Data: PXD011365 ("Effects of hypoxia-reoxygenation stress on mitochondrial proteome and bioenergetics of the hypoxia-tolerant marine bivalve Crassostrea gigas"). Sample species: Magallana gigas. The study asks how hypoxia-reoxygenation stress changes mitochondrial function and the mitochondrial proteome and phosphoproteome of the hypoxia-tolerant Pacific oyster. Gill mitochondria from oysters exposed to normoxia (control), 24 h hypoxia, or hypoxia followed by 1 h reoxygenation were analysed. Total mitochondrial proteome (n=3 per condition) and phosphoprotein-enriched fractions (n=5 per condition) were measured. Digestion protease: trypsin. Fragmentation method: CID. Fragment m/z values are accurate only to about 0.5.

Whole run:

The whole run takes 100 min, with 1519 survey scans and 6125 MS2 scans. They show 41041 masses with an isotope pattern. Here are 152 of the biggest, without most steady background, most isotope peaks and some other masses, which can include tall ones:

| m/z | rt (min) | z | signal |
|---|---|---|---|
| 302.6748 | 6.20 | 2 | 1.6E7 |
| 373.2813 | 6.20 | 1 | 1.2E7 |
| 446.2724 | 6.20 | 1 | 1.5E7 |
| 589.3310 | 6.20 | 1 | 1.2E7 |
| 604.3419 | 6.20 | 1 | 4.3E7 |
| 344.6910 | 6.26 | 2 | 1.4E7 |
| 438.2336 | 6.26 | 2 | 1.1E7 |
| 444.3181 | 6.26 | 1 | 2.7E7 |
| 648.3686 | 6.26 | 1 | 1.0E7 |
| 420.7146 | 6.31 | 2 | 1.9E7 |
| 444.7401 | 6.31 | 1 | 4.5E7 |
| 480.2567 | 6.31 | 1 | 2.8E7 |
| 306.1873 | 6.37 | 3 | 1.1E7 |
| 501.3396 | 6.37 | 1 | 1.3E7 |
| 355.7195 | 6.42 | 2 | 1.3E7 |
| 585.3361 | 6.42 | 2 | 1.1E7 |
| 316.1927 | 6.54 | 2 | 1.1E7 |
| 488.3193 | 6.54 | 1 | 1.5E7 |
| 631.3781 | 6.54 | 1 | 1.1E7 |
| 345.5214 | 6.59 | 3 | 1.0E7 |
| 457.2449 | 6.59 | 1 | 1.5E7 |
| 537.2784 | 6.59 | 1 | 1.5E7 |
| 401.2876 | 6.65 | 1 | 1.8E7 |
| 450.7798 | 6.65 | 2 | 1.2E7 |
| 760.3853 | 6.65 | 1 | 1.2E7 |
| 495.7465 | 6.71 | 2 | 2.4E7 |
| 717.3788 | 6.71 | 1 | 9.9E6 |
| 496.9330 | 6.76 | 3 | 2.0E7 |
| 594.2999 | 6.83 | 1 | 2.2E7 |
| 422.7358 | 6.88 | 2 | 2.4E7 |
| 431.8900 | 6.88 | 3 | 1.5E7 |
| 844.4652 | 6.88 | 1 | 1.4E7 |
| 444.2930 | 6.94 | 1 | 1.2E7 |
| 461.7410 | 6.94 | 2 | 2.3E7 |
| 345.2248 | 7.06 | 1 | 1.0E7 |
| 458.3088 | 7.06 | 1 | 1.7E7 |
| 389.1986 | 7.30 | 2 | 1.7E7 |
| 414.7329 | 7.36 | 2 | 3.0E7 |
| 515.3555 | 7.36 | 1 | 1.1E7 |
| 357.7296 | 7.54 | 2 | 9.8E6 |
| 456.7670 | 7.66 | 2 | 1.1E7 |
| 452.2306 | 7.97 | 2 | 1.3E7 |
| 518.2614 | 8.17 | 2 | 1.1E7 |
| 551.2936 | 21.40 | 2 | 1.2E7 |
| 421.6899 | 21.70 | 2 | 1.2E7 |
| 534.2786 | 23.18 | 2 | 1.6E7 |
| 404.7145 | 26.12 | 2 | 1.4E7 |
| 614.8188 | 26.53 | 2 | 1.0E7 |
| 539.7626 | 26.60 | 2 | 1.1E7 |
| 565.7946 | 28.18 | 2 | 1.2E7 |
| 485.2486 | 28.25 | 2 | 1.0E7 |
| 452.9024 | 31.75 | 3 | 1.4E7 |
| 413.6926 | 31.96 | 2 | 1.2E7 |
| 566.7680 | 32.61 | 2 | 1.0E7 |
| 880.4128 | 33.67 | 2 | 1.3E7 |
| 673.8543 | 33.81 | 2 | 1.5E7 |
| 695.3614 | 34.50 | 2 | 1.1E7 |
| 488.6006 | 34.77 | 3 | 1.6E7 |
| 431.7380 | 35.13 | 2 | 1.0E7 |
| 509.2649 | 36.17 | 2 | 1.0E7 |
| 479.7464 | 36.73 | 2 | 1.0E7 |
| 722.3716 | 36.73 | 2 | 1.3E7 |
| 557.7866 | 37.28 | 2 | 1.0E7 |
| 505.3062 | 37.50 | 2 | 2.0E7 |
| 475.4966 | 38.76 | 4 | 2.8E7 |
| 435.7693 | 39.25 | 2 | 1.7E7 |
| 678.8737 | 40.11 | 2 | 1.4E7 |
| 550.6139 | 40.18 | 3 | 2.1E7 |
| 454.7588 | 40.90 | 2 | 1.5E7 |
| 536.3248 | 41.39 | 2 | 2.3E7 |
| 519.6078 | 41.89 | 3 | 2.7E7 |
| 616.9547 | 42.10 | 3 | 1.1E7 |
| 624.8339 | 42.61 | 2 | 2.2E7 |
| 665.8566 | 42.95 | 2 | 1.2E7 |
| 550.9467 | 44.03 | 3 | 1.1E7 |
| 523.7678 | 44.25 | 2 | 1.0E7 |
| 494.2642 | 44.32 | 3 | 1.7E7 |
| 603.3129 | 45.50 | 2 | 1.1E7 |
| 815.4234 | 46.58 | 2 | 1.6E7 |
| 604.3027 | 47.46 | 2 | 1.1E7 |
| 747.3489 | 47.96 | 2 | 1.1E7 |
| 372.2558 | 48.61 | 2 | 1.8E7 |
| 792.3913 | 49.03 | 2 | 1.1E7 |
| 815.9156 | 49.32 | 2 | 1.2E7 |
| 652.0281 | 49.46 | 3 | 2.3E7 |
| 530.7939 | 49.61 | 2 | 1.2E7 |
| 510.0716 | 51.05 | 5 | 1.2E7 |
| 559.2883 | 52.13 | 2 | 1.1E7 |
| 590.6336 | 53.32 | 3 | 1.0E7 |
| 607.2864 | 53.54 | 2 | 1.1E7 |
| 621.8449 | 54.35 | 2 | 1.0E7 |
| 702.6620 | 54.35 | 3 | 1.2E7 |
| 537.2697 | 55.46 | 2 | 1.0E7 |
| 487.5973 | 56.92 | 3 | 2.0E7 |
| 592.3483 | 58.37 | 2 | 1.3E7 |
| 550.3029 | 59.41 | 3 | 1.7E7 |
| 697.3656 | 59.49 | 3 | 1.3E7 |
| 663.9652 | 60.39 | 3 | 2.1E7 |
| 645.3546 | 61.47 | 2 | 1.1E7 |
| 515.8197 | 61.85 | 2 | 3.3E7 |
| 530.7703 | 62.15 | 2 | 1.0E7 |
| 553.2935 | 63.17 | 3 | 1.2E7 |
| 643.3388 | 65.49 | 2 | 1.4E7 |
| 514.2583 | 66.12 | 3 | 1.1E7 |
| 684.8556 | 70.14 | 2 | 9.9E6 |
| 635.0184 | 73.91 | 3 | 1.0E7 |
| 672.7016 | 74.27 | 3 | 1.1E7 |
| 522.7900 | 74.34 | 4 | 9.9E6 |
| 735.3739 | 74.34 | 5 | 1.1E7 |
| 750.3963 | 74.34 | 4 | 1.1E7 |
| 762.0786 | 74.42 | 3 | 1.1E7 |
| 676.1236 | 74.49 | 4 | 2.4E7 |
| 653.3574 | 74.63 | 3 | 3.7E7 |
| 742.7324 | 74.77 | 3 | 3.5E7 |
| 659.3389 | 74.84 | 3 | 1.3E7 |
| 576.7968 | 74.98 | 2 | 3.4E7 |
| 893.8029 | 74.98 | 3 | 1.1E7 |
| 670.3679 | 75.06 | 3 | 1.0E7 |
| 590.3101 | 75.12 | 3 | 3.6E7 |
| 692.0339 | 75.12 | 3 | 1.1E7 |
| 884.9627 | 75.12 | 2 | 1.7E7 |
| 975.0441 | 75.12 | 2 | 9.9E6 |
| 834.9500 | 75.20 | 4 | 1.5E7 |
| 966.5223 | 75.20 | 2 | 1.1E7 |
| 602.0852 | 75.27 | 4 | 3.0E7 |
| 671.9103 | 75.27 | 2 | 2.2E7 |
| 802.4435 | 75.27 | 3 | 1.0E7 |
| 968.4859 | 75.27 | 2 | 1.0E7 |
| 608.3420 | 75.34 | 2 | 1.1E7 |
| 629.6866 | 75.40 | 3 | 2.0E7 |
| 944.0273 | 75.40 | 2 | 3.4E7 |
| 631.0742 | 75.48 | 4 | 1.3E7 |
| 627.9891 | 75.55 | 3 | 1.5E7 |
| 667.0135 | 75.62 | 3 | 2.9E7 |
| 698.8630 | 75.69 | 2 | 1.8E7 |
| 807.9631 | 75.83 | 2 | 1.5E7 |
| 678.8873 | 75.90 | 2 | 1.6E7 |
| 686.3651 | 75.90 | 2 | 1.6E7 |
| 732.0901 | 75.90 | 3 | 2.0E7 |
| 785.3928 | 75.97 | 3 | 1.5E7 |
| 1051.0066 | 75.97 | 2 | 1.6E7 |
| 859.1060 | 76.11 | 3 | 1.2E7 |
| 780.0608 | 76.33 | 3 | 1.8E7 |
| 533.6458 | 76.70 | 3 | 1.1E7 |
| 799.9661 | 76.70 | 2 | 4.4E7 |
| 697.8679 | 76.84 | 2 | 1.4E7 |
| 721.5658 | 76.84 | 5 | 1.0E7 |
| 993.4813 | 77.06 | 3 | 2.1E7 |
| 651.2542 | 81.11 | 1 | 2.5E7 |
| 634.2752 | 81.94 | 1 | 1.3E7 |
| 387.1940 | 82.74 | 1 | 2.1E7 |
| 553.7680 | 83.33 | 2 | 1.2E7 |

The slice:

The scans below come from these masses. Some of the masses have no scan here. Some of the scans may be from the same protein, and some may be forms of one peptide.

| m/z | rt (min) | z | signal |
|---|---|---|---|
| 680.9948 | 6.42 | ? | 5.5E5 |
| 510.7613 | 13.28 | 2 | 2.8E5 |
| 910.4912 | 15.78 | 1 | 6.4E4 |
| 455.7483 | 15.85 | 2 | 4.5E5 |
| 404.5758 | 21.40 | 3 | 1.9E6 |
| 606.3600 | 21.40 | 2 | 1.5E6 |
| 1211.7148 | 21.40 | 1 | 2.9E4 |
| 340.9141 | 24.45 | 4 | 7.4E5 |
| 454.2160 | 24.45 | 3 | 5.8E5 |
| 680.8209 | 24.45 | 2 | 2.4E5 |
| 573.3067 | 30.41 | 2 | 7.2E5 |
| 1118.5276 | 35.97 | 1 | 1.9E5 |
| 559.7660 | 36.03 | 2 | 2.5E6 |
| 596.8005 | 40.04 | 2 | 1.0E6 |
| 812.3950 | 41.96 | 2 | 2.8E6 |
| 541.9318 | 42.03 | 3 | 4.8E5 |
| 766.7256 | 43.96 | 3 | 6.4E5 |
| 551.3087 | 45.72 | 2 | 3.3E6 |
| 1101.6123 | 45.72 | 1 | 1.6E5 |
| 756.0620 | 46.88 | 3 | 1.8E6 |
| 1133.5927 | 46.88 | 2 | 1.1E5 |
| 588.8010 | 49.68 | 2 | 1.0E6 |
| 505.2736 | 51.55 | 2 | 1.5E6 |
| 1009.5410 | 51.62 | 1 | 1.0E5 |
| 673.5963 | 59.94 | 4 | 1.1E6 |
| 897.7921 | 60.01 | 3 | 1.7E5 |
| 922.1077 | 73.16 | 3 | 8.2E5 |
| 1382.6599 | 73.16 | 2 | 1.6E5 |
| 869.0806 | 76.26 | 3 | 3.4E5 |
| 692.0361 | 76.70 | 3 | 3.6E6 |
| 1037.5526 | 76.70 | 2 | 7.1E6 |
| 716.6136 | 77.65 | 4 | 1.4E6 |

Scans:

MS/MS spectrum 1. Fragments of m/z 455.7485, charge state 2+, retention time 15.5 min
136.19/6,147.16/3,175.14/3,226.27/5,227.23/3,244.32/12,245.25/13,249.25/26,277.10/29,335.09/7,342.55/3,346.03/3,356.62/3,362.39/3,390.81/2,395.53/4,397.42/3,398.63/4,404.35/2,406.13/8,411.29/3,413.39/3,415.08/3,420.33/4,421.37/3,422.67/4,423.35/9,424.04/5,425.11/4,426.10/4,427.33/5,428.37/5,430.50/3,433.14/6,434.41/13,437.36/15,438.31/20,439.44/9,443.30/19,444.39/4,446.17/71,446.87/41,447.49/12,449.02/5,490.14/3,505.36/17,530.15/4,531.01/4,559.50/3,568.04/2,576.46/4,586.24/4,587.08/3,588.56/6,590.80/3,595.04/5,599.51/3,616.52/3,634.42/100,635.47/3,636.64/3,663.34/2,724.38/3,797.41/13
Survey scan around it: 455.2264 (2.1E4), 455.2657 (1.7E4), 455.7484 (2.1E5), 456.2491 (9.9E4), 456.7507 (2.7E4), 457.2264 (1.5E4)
Fragment annotation: 147.16 y1; 335.09 y3; 434.41 y4; 505.36 y5; 634.42 y6; 797.41 y7; 277.10 b2; 406.13 b3; 244.32 y5-H2O^2; 249.25 a2; 446.87 parent-H2O^2; 136.19 Y immonium; 635.47 y6 isotope
Candidates, best first:
1) IYEAVTSK, 0.99

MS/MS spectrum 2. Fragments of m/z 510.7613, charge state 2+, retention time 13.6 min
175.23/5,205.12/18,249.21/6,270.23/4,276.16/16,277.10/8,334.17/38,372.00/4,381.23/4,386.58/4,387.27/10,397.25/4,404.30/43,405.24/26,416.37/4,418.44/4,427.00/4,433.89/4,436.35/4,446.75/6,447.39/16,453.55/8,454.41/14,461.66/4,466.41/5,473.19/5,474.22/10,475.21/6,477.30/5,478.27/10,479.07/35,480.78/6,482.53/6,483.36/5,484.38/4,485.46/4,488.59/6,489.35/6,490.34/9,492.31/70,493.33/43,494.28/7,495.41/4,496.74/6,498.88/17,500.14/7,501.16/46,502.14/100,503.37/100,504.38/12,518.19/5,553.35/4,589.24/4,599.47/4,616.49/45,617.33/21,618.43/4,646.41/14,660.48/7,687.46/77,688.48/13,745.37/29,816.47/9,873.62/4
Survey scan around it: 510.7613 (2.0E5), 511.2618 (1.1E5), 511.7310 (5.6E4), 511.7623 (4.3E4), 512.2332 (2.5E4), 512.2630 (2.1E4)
Fragment annotation: 175.23 y1; 276.16 y2; 404.30 y3; 503.37 y4; 616.49 y5; 687.46 y6; 816.47 y7; 873.62 y8; 205.12 b2; 334.17 b3; 405.24 b4; 518.19 b5; 745.37 b7; 387.27 y3-NH3 or b4-H2O; 502.14 parent-H2O^2; 504.38 y4 isotope; 688.48 y6 isotope
Candidates, best first:
1) M(ox)GEAIVQTR, 0.99

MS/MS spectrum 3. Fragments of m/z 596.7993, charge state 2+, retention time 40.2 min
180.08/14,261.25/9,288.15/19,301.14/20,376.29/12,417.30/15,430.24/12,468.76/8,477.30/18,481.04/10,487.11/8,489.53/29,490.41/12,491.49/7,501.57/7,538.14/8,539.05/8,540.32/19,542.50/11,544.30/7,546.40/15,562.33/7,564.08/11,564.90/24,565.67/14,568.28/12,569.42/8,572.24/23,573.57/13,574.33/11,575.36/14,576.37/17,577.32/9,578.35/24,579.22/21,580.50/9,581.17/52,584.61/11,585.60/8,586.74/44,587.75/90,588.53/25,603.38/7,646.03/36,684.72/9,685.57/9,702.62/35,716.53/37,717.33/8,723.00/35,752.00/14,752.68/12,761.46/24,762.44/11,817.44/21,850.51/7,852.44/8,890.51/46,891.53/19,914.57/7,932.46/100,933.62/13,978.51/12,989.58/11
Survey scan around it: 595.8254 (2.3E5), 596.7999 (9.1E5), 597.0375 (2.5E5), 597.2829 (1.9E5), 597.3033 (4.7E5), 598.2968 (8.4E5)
Fragment annotation: 288.15 y2; 417.30 y3; 546.40 y4; 603.38 y5; 716.53 y6; 817.44 y7; 932.46 y8; 540.32 y9^2; 261.25 b2; 376.29 b3; 477.30 b4; 914.57 y8-H2O; 572.24 b5-H2O; 562.33 a5; 587.75 parent-H2O^2; 933.62 y8 isotope
Candidates, best first:
1) IM(ox)DTIGEELR, 0.99

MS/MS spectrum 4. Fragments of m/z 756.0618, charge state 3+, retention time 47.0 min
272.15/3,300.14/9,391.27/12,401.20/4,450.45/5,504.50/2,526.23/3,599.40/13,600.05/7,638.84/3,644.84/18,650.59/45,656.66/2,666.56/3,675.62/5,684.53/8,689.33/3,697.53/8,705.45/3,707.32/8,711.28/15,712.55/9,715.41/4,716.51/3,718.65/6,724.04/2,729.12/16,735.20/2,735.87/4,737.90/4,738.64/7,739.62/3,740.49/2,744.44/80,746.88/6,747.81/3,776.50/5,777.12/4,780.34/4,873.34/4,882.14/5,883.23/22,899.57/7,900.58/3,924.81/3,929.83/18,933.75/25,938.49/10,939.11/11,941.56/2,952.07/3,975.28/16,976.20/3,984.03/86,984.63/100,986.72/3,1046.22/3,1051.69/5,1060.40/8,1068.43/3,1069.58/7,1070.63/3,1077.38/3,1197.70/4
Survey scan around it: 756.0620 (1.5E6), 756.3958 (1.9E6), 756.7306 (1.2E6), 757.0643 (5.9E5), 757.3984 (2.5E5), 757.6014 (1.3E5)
Fragment annotation: 391.27 y3; 504.50 y4; 689.33 y6; 899.57 y8; 986.72 y9; 1197.70 y11; 599.40 y11^2; 776.50 y14^2; 883.23 y16^2; 933.75 y17^2; 984.03 y18^2; 1077.38 y19^2; 300.14 b2; 401.20 b3; 715.41 b6; 1069.58 b9; 684.53 b12^2; 882.14 b16^2; 938.49 b17^2; 1060.40 b19^2; 975.28 y18-H2O^2; 650.59 y18-H2O^3; 712.55 y19-H2O^3; 272.15 a2; 900.58 y8 isotope; 1070.63 b9 isotope
Candidates, best first:
1) IWTTGRPQEPNSPINALPM(ox)K, 0.99

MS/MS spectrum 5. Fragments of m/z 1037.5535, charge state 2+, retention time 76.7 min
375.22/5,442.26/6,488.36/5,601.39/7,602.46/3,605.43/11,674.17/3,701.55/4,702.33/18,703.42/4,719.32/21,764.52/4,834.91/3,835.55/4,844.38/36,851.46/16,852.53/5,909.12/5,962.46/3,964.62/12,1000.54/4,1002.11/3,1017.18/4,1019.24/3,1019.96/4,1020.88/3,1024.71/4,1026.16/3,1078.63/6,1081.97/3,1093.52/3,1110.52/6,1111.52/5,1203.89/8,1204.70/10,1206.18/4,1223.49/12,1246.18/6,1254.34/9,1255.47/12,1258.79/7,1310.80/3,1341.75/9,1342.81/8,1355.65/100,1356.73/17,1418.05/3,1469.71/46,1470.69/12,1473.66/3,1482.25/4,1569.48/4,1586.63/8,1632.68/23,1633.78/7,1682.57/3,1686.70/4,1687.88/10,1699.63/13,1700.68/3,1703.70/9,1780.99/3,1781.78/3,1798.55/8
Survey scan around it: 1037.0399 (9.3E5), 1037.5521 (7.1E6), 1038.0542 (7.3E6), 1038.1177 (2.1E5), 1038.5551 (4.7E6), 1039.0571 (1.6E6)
Fragment annotation: 375.22 y3; 488.36 y4; 601.39 y5; 764.52 y6; 851.46 y7; 964.62 y8; 1258.79 y10; 1355.65 y11; 1469.71 y12; 1632.68 y13; 1703.70 y14; 909.12 y15^2; 1002.11 y17^2; 442.26 b5; 605.43 b6; 719.32 b7; 1110.52 b10; 1223.49 b11; 1473.66 b13; 1586.63 b14; 1699.63 b15; 1686.70 y14-NH3; 702.33 b7-NH3; 1780.99 b16-H2O; 602.46 y5 isotope; 703.42 b7-NH3 isotope; 1356.73 y11 isotope; 1470.69 y12 isotope; 1633.78 y13 isotope; 1700.68 b15 isotope
Candidates, best first:
1) AADIAYNPFFLSYIIVEK, 0.99

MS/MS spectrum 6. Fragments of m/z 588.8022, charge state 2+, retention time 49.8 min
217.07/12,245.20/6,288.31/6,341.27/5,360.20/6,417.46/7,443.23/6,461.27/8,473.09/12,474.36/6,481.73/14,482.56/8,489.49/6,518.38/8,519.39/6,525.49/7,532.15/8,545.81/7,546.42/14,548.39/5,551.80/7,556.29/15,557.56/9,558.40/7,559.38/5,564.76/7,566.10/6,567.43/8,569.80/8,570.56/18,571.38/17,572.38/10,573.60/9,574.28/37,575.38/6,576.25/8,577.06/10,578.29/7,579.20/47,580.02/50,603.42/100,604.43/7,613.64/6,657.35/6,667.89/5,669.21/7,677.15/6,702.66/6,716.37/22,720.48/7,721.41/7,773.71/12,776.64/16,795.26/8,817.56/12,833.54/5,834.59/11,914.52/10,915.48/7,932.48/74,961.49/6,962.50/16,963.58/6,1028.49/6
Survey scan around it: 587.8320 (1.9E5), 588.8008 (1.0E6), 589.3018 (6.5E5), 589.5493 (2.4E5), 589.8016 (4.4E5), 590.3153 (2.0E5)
Relative to scan 3, this peptide measures about 15.99 Da lighter. Recurring here: that scan's y2, y3, y4, y5, y6, y7 and y8. Moved by the same mass: that scan's b2 to 245.20, b3 to 360.20, b4 to 461.27.
Fragment annotation: 288.31 y2; 417.46 y3; 546.42 y4; 603.42 y5; 716.37 y6; 817.56 y7; 932.48 y8; 245.20 b2; 360.20 b3; 461.27 b4; 574.28 b5; 914.52 y8-H2O; 443.23 b4-H2O; 556.29 b5-H2O; 217.07 a2; 580.02 parent-H2O^2; 575.38 b5 isotope; 604.43 y5 isotope
Candidates, best first:
1) IMDTIGEELR, 0.99

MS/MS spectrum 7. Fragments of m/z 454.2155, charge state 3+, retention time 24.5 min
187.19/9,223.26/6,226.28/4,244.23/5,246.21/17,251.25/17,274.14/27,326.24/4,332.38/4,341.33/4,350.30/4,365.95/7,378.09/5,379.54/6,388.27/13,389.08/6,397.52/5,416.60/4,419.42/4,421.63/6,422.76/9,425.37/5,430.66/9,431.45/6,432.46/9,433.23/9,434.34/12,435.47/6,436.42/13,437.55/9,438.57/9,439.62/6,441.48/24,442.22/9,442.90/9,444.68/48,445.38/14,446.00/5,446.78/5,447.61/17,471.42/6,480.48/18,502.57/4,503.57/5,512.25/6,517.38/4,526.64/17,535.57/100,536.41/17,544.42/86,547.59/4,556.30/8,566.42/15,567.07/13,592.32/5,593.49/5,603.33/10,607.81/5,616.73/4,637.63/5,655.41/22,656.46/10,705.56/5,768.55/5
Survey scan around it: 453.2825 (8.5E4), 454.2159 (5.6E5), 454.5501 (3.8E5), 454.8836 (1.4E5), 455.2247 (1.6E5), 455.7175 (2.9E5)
Fragment annotation: 603.33 y5; 422.76 y7^2; 480.48 y8^2; 544.42 y9^2; 274.14 b2; 607.81 b10^2; 246.21 a2
Candidates, best first:
1) SWQDKIGDM(ox)HK, 0.95

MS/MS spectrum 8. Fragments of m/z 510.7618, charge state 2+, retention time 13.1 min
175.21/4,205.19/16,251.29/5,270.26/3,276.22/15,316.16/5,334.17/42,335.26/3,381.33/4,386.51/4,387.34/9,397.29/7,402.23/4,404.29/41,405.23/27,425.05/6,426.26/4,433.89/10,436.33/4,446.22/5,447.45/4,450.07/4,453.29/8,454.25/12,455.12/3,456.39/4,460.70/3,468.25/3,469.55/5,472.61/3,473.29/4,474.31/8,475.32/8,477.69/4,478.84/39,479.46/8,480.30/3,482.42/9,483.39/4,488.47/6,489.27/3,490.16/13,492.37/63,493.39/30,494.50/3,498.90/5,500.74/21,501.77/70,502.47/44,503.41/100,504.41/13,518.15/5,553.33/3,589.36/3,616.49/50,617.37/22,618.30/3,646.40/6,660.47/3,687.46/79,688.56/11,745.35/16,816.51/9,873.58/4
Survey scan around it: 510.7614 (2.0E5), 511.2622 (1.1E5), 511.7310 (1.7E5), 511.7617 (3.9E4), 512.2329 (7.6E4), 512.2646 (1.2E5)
The same precursor as scan 2. Shared peaks include scan 2's y1, y2, y3, y4, y5, y6, y7 and y8.
Fragment annotation: 175.21 y1; 276.22 y2; 404.29 y3; 503.41 y4; 616.49 y5; 687.46 y6; 816.51 y7; 873.58 y8; 205.19 b2; 334.17 b3; 405.23 b4; 617.37 b6; 745.35 b7; 316.16 b3-H2O; 589.36 a6; 387.34 y3-NH3 or b4-H2O; 501.77 parent-H2O^2; 504.41 y4 isotope; 618.30 b6 isotope; 688.56 y6 isotope
Candidates, best first:
1) M(ox)GEAIVQTR, 0.99

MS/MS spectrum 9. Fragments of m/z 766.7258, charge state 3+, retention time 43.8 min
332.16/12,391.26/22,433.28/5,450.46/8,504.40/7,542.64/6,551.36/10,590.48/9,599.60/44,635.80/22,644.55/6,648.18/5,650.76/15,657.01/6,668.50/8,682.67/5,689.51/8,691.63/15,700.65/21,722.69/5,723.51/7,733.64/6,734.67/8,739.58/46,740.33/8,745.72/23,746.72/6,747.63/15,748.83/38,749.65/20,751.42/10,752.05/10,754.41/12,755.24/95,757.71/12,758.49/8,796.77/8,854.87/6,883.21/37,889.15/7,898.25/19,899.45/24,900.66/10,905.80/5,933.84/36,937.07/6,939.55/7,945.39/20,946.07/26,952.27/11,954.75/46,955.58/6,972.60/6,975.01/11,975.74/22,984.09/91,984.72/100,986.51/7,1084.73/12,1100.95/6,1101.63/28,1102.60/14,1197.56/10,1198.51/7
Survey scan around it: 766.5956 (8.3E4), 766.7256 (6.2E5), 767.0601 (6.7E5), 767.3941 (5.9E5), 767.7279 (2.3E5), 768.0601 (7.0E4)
Compared with scan 4, the neutral mass is about 31.99 Da heavier. Shared peaks include that scan's y6, y8, y9, y11, y11^2, y16^2, y17^2 and y18^2. Shifted by that mass, divided by the ion's charge: that scan's b2 to 332.16, b3 to 433.28, b6 to 747.63, b9 to 1101.63, b12^2 to 700.65.
Fragment annotation: 391.26 y3; 504.40 y4; 689.51 y6; 899.45 y8; 450.46 y8^2; 986.51 y9; 1197.56 y11; 599.60 y11^2; 883.21 y16^2; 933.84 y17^2; 984.09 y18^2; 332.16 b2; 433.28 b3; 747.63 b6; 972.60 b8; 1101.63 b9; 657.01 b11^2; 700.65 b12^2; 748.83 b13^2; 898.25 b16^2; 954.75 b17^2; 691.63 b12-H2O^2; 889.15 b16-H2O^2; 1102.60 b9 isotope
Candidates, best first:
1) IW(diox)TTGRPQEPNSPINALPM(ox)K, 0.85

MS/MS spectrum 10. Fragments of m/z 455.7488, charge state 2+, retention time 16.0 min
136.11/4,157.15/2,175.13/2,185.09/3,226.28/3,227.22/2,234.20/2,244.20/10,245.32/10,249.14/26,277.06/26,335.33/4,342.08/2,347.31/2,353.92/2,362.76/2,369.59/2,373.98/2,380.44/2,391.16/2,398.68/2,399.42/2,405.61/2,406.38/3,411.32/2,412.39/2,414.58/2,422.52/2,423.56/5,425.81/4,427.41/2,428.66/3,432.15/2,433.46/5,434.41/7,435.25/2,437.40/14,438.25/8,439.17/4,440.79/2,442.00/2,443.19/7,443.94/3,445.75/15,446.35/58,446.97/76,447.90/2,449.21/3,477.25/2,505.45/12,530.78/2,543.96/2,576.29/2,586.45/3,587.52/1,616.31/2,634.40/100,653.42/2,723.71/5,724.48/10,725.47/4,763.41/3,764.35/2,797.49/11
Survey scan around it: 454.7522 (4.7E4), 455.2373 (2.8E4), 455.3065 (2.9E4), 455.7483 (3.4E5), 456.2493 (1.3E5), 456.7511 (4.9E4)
Same precursor as scan 1. Recurring here: that scan's b2, b3, y3, y4, y5, y6 and y7.
Fragment annotation: 335.33 y3; 434.41 y4; 505.45 y5; 634.40 y6; 797.49 y7; 277.06 b2; 406.38 b3; 576.29 b5; 244.20 y5-H2O^2; 249.14 a2; 446.97 parent-H2O^2; 136.11 Y immonium; 435.25 y4 isotope
Candidates, best first:
1) IYEAVTSK, 0.99

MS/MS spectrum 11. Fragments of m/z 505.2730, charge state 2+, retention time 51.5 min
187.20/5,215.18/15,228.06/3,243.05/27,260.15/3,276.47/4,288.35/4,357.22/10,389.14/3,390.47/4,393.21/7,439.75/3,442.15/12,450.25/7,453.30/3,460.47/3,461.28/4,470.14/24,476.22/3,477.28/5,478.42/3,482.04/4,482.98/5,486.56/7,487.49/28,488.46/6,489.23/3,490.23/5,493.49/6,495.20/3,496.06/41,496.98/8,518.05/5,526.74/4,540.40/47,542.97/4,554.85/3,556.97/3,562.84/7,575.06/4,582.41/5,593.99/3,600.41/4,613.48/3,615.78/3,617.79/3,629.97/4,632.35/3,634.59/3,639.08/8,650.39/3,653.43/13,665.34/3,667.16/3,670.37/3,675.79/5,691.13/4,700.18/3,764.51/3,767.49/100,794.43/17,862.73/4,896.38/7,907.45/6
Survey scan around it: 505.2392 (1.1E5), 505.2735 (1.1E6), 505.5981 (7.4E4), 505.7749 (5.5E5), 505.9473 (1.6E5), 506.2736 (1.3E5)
Fragment annotation: 393.21 y3; 540.40 y4; 653.43 y5; 767.49 y6; 896.38 y7; 243.05 b2; 357.22 b3; 470.14 b4; 764.51 b6; 453.30 b4-NH3; 600.41 b5-NH3; 215.18 a2; 442.15 a4; 496.06 parent-H2O^2
Candidates, best first:
1) LENIFM(ox)VK, 0.99

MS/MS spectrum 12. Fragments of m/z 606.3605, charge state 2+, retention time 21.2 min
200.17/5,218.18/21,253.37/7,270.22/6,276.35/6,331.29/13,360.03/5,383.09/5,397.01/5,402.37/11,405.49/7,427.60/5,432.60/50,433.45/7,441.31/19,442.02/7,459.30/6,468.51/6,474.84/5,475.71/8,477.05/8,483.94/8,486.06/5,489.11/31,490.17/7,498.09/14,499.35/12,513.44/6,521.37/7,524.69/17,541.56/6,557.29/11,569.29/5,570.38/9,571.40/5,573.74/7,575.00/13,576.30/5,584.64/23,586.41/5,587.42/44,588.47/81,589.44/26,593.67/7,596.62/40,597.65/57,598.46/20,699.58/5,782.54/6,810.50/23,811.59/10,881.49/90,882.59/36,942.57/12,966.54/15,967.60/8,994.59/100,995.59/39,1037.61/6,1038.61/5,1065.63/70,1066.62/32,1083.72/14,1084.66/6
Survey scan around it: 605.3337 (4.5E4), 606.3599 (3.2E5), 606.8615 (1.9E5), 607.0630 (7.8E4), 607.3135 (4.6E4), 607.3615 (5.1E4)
Fragment annotation: 218.18 y2; 331.29 y3; 402.37 y4; 598.46 y6; 699.58 y7; 942.57 y9; 270.22 b2; 513.44 b4; 810.50 b7; 881.49 b8; 441.31 b8^2; 994.59 b9; 498.09 b9^2; 1065.63 b10; 200.17 y2-H2O; 586.41 a5; 782.54 a7; 1037.61 a10; 597.65 parent-H2O^2; 811.59 b7 isotope; 882.59 b8 isotope; 995.59 b9 isotope; 1066.62 b10 isotope
Candidates, best first:
1) LRENTPVAIAK, 0.99

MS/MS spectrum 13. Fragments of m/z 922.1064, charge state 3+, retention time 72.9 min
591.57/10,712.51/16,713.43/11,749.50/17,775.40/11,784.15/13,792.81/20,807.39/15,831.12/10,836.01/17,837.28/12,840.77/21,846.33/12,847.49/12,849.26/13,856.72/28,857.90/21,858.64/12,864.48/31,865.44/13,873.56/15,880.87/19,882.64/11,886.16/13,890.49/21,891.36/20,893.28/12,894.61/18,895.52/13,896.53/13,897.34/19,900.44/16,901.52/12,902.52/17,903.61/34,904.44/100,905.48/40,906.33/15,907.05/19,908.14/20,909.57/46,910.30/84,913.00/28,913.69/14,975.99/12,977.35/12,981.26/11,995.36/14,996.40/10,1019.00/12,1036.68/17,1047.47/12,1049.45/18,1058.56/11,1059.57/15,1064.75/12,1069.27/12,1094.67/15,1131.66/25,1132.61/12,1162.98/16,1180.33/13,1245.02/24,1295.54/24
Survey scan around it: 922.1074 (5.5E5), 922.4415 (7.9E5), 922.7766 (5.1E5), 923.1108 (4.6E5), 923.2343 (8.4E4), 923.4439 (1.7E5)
Fragment annotation: 749.50 y7; 864.48 y8; 894.61 b16^2; 1295.54 b11 or b24^2; 865.44 y8 isotope
Candidates, best first:
1) QITTSEMYLLDSGGQYLDGTTDVTR, 0.90

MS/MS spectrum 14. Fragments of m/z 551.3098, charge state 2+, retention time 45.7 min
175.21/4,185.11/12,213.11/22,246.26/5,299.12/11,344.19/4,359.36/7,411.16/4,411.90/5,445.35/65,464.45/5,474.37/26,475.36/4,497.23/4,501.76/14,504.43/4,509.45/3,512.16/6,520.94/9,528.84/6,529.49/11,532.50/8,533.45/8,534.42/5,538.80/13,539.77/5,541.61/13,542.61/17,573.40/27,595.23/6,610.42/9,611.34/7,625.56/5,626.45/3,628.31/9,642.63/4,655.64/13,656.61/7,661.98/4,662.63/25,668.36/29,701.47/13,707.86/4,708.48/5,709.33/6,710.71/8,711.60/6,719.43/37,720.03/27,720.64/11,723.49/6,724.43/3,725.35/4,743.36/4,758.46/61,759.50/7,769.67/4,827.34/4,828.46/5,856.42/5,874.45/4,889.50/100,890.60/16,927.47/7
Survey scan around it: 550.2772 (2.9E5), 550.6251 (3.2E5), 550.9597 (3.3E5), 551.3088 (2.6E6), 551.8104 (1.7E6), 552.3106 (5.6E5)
Fragment annotation: 175.21 y1; 246.26 y2; 359.36 y3; 474.37 y4; 573.40 y5; 701.47 y6; 758.46 y7; 889.50 y8; 445.35 y8^2; 501.76 y9^2; 213.11 b2; 344.19 b3; 628.31 b6; 743.36 b7; 856.42 b8; 927.47 b9; 610.42 b6-H2O; 725.35 b7-H2O; 185.11 a2; 542.61 parent-H2O^2; 475.36 y4 isotope; 759.50 y7 isotope; 890.60 y8 isotope
Candidates, best first:
1) VLMGQVDLAR, 0.99

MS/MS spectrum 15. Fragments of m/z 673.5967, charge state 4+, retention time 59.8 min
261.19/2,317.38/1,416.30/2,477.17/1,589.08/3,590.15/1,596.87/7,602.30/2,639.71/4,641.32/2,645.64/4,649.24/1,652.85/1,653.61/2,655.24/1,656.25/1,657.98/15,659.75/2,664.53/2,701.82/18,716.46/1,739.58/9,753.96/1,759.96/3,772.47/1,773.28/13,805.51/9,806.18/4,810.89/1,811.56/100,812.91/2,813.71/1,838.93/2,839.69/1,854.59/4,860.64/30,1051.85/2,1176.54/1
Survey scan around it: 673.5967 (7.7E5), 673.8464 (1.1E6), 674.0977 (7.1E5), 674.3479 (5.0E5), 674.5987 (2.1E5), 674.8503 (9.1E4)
Fragment annotation: 602.30 y5; 589.08 y10^2; 639.71 y16^3; 811.56 y21^3; 701.82 y18^3 or y12-NH3^2; 805.51 y21-H2O^3 or y21-NH3^3
Candidates, best first:
1) IM(ox)DTIGEELRVNKPEAYNWVAAR, 0.90

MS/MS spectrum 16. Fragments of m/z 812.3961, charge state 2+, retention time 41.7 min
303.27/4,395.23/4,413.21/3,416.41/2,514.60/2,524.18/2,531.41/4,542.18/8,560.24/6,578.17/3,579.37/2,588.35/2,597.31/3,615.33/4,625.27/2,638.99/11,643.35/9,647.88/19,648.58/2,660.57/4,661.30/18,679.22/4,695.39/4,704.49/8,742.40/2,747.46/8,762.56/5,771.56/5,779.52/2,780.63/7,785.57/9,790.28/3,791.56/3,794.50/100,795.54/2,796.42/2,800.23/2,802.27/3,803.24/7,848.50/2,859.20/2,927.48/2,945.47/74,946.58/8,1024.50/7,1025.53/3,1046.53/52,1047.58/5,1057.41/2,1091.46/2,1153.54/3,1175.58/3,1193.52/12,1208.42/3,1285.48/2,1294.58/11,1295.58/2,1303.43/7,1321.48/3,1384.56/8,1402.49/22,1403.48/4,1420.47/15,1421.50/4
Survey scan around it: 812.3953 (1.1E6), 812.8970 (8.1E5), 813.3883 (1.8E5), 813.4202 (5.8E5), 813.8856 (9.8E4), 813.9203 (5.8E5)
Fragment annotation: 303.27 y3; 531.41 y5; 747.46 y7; 945.47 y9; 1046.53 y10; 1193.52 y11; 597.31 y11^2; 1294.58 y12; 647.88 y12^2; 704.49 y13^2; 578.17 b5; 679.22 b6; 1208.42 b11; 1321.48 b12; 1420.47 b13; 643.35 y6-NH3; 927.48 y9-H2O; 1175.58 y11-H2O; 638.99 y12-H2O^2; 413.21 b4-H2O; 560.24 b5-H2O; 661.30 b6-H2O; 1402.49 b13-H2O; 946.58 y9 isotope; 1047.58 y10 isotope; 1295.58 y12 isotope; 1403.48 b13-H2O isotope; 1421.50 b13 isotope
Candidates, best first:
1) ESITM(ox)TPTSEDLVGK, 0.99

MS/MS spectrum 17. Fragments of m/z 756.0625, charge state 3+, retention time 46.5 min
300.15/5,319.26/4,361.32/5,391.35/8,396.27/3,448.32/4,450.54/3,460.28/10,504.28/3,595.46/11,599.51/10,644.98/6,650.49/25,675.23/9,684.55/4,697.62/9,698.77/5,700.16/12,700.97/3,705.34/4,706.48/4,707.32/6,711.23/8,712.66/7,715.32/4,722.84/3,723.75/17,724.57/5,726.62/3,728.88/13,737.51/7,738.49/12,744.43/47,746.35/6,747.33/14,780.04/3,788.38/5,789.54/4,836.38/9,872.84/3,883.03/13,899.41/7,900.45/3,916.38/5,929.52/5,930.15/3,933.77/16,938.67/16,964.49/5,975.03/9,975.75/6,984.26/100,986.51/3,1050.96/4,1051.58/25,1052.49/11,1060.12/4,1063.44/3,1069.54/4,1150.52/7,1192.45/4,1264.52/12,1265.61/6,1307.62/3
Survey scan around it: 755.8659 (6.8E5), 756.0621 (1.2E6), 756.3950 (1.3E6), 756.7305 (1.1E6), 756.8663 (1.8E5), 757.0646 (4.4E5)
Same precursor as scan 4. Recurring here: that scan's y3, y4, y8, y9, y11^2, y16^2, y17^2 and y18^2.
Fragment annotation: 391.35 y3; 504.28 y4; 899.41 y8; 986.51 y9; 599.51 y11^2; 883.03 y16^2; 933.77 y17^2; 984.26 y18^2; 300.15 b2; 715.32 b6; 1069.54 b9; 684.55 b12^2; 938.67 b17^2; 975.03 y18-H2O^2; 1051.58 b9-H2O or b19-H2O^2; 900.45 y8 isotope
Candidates, best first:
1) IWTTGRPQEPNSPINALPM(ox)K, 0.99

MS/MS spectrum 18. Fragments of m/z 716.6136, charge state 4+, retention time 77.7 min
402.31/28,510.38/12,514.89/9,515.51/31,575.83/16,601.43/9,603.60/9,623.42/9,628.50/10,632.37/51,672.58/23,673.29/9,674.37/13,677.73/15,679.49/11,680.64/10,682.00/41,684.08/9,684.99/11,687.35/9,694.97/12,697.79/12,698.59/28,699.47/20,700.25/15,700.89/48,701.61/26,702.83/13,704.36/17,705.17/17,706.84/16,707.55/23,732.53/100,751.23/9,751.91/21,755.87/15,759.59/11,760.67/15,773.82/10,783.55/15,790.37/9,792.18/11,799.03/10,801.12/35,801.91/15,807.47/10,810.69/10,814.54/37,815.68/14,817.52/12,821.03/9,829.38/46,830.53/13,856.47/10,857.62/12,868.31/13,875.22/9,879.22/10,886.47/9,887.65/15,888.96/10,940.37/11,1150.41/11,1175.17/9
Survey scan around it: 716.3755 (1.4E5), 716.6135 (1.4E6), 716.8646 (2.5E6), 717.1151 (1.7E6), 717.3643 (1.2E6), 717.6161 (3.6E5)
Fragment annotation: 402.31 y3; 515.51 y4; 628.50 y5; 814.54 y6; 700.89 y12^2; 801.12 y14^2; 857.62 y15^2; 510.38 b9^2; 1150.41 b10; 575.83 b10^2; 632.37 b11^2; 682.00 b12^2; 732.53 b13^2; 817.52 b15^2; 875.22 b16^2; 1175.17 b21^2; 815.68 y6 isotope
Candidates, best first:
1) AM(ox)EEKEVDAMIVTGLDETAWLLNLR, 0.60
2) AMEEKEVDAM(ox)IVTGLDETAWLLNLR, 0.35
Too few site-determining ions to place the modification firmly.

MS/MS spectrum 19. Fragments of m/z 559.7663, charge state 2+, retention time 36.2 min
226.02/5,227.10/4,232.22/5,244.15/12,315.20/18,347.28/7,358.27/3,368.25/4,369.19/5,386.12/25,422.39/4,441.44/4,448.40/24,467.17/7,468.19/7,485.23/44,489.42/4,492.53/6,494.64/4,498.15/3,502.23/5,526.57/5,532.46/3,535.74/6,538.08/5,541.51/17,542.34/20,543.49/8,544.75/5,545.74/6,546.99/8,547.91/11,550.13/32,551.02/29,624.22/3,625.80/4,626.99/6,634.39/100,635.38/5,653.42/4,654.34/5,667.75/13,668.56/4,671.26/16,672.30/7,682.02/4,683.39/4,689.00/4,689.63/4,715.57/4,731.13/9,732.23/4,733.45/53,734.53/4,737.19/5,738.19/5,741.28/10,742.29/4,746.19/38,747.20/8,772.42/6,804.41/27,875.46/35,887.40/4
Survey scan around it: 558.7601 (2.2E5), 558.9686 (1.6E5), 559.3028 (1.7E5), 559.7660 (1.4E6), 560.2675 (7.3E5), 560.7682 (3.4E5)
Fragment annotation: 232.22 y2; 347.28 y3; 448.40 y4; 634.39 y5; 733.45 y6; 804.41 y7; 875.46 y8; 244.15 b2; 315.20 b3; 386.12 b4; 485.23 b5; 671.26 b6; 772.42 b7; 887.40 b8; 368.25 b4-H2O; 369.19 b4-NH3; 468.19 b5-NH3; 653.42 b6-H2O; 654.34 b6-NH3; 635.38 y5 isotope; 672.30 b6 isotope; 734.53 y6 isotope
Candidates, best first:
1) DQAAVWTDGR, 0.99

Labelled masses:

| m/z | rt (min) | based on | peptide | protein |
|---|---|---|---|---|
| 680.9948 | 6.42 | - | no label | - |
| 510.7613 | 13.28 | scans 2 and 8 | M(ox)GEAIVQTR | Protein-glucosylgalactosylhydroxylysine glucosidase (A0A8W8I644) |
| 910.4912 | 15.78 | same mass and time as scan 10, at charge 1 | IYEAVTSK | Protein-glucosylgalactosylhydroxylysine glucosidase (A0A8W8I644) |
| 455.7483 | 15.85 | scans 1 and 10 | IYEAVTSK | Protein-glucosylgalactosylhydroxylysine glucosidase (A0A8W8I644) |
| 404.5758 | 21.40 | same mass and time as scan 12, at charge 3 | LRENTPVAIAK | Xaa-Pro aminopeptidase 1 (A0A8W8J6N4) |
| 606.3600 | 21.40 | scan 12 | LRENTPVAIAK | Xaa-Pro aminopeptidase 1 (A0A8W8J6N4) |
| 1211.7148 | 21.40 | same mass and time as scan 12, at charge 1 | LRENTPVAIAK | Xaa-Pro aminopeptidase 1 (A0A8W8J6N4) |
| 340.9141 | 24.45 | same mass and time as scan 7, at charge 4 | SWQDKIGDM(ox)HK | Xaa-Pro aminopeptidase 1 (A0A8W8J6N4) |
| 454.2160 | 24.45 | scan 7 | SWQDKIGDM(ox)HK | Xaa-Pro aminopeptidase 1 (A0A8W8J6N4) |
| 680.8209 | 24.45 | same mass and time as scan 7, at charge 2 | SWQDKIGDM(ox)HK | Xaa-Pro aminopeptidase 1 (A0A8W8J6N4) |
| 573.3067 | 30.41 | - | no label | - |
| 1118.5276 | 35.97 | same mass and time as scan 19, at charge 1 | DQAAVWTDGR | Xaa-Pro aminopeptidase 1 (A0A8W8J6N4) |
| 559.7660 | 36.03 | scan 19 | DQAAVWTDGR | Xaa-Pro aminopeptidase 1 (A0A8W8J6N4) |
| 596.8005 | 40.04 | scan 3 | IM(ox)DTIGEELR | Xaa-Pro aminopeptidase 1 (A0A8W8J6N4) |
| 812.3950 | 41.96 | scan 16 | ESITM(ox)TPTSEDLVGK | Xaa-Pro aminopeptidase 1 (A0A8W8J6N4) |
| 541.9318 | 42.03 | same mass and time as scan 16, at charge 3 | ESITM(ox)TPTSEDLVGK | Xaa-Pro aminopeptidase 1 (A0A8W8J6N4) |
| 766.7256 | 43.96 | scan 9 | IW(diox)TTGRPQEPNSPINALPM(ox)K | Xaa-Pro aminopeptidase 1 (A0A8W8J6N4) |
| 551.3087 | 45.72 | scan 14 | VLMGQVDLAR | Xaa-Pro aminopeptidase 1 (A0A8W8J6N4) |
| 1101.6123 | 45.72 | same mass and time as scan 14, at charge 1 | VLMGQVDLAR | Xaa-Pro aminopeptidase 1 (A0A8W8J6N4) |
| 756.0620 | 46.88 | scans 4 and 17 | IWTTGRPQEPNSPINALPM(ox)K | Xaa-Pro aminopeptidase 1 (A0A8W8J6N4) |
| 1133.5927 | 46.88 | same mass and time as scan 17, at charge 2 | IWTTGRPQEPNSPINALPM(ox)K | Xaa-Pro aminopeptidase 1 (A0A8W8J6N4) |
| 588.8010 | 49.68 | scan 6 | IMDTIGEELR | Xaa-Pro aminopeptidase 1 (A0A8W8J6N4) |
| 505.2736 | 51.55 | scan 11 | LENIFM(ox)VK | Xaa-Pro aminopeptidase 1 (A0A8W8J6N4) |
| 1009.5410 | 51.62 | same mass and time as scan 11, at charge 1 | LENIFM(ox)VK | Xaa-Pro aminopeptidase 1 (A0A8W8J6N4) |
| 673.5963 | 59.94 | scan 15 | IM(ox)DTIGEELRVNKPEAYNWVAAR | Xaa-Pro aminopeptidase 1 (A0A8W8J6N4) |
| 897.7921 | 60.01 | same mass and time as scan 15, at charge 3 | IM(ox)DTIGEELRVNKPEAYNWVAAR | Xaa-Pro aminopeptidase 1 (A0A8W8J6N4) |
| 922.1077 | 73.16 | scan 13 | QITTSEMYLLDSGGQYLDGTTDVTR | Xaa-Pro aminopeptidase 1 (A0A8W8J6N4) |
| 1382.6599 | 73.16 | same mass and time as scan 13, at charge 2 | QITTSEMYLLDSGGQYLDGTTDVTR | Xaa-Pro aminopeptidase 1 (A0A8W8J6N4) |
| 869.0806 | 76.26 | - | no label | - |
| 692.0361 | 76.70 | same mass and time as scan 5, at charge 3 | AADIAYNPFFLSYIIVEK | Xaa-Pro aminopeptidase 1 (A0A8W8J6N4) |
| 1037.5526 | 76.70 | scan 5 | AADIAYNPFFLSYIIVEK | Xaa-Pro aminopeptidase 1 (A0A8W8J6N4) |
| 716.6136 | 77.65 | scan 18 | AM(ox)EEKEVDAMIVTGLDETAWLLNLR (site uncertain) | Xaa-Pro aminopeptidase 1 (A0A8W8J6N4) |

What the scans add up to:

- Scans 1, 2, 8 and 10: 2 peptides of Protein-glucosylgalactosylhydroxylysine glucosidase (A0A8W8I644, Magallana gigas). These scans cover residues 402-410 and 608-615 of its 800 residues.
- Scans 3, 4, 5, 6, 7, 9, 11, 12, 13, 14, 15, 16, 17, 18 and 19: 12 peptides of Xaa-Pro aminopeptidase 1 (A0A8W8J6N4, Magallana gigas). These scans cover residues 127-136, 200-234, 239-292, 387-397, 484-508, 526-535, 621-628 and 677-699 of its 731 residues.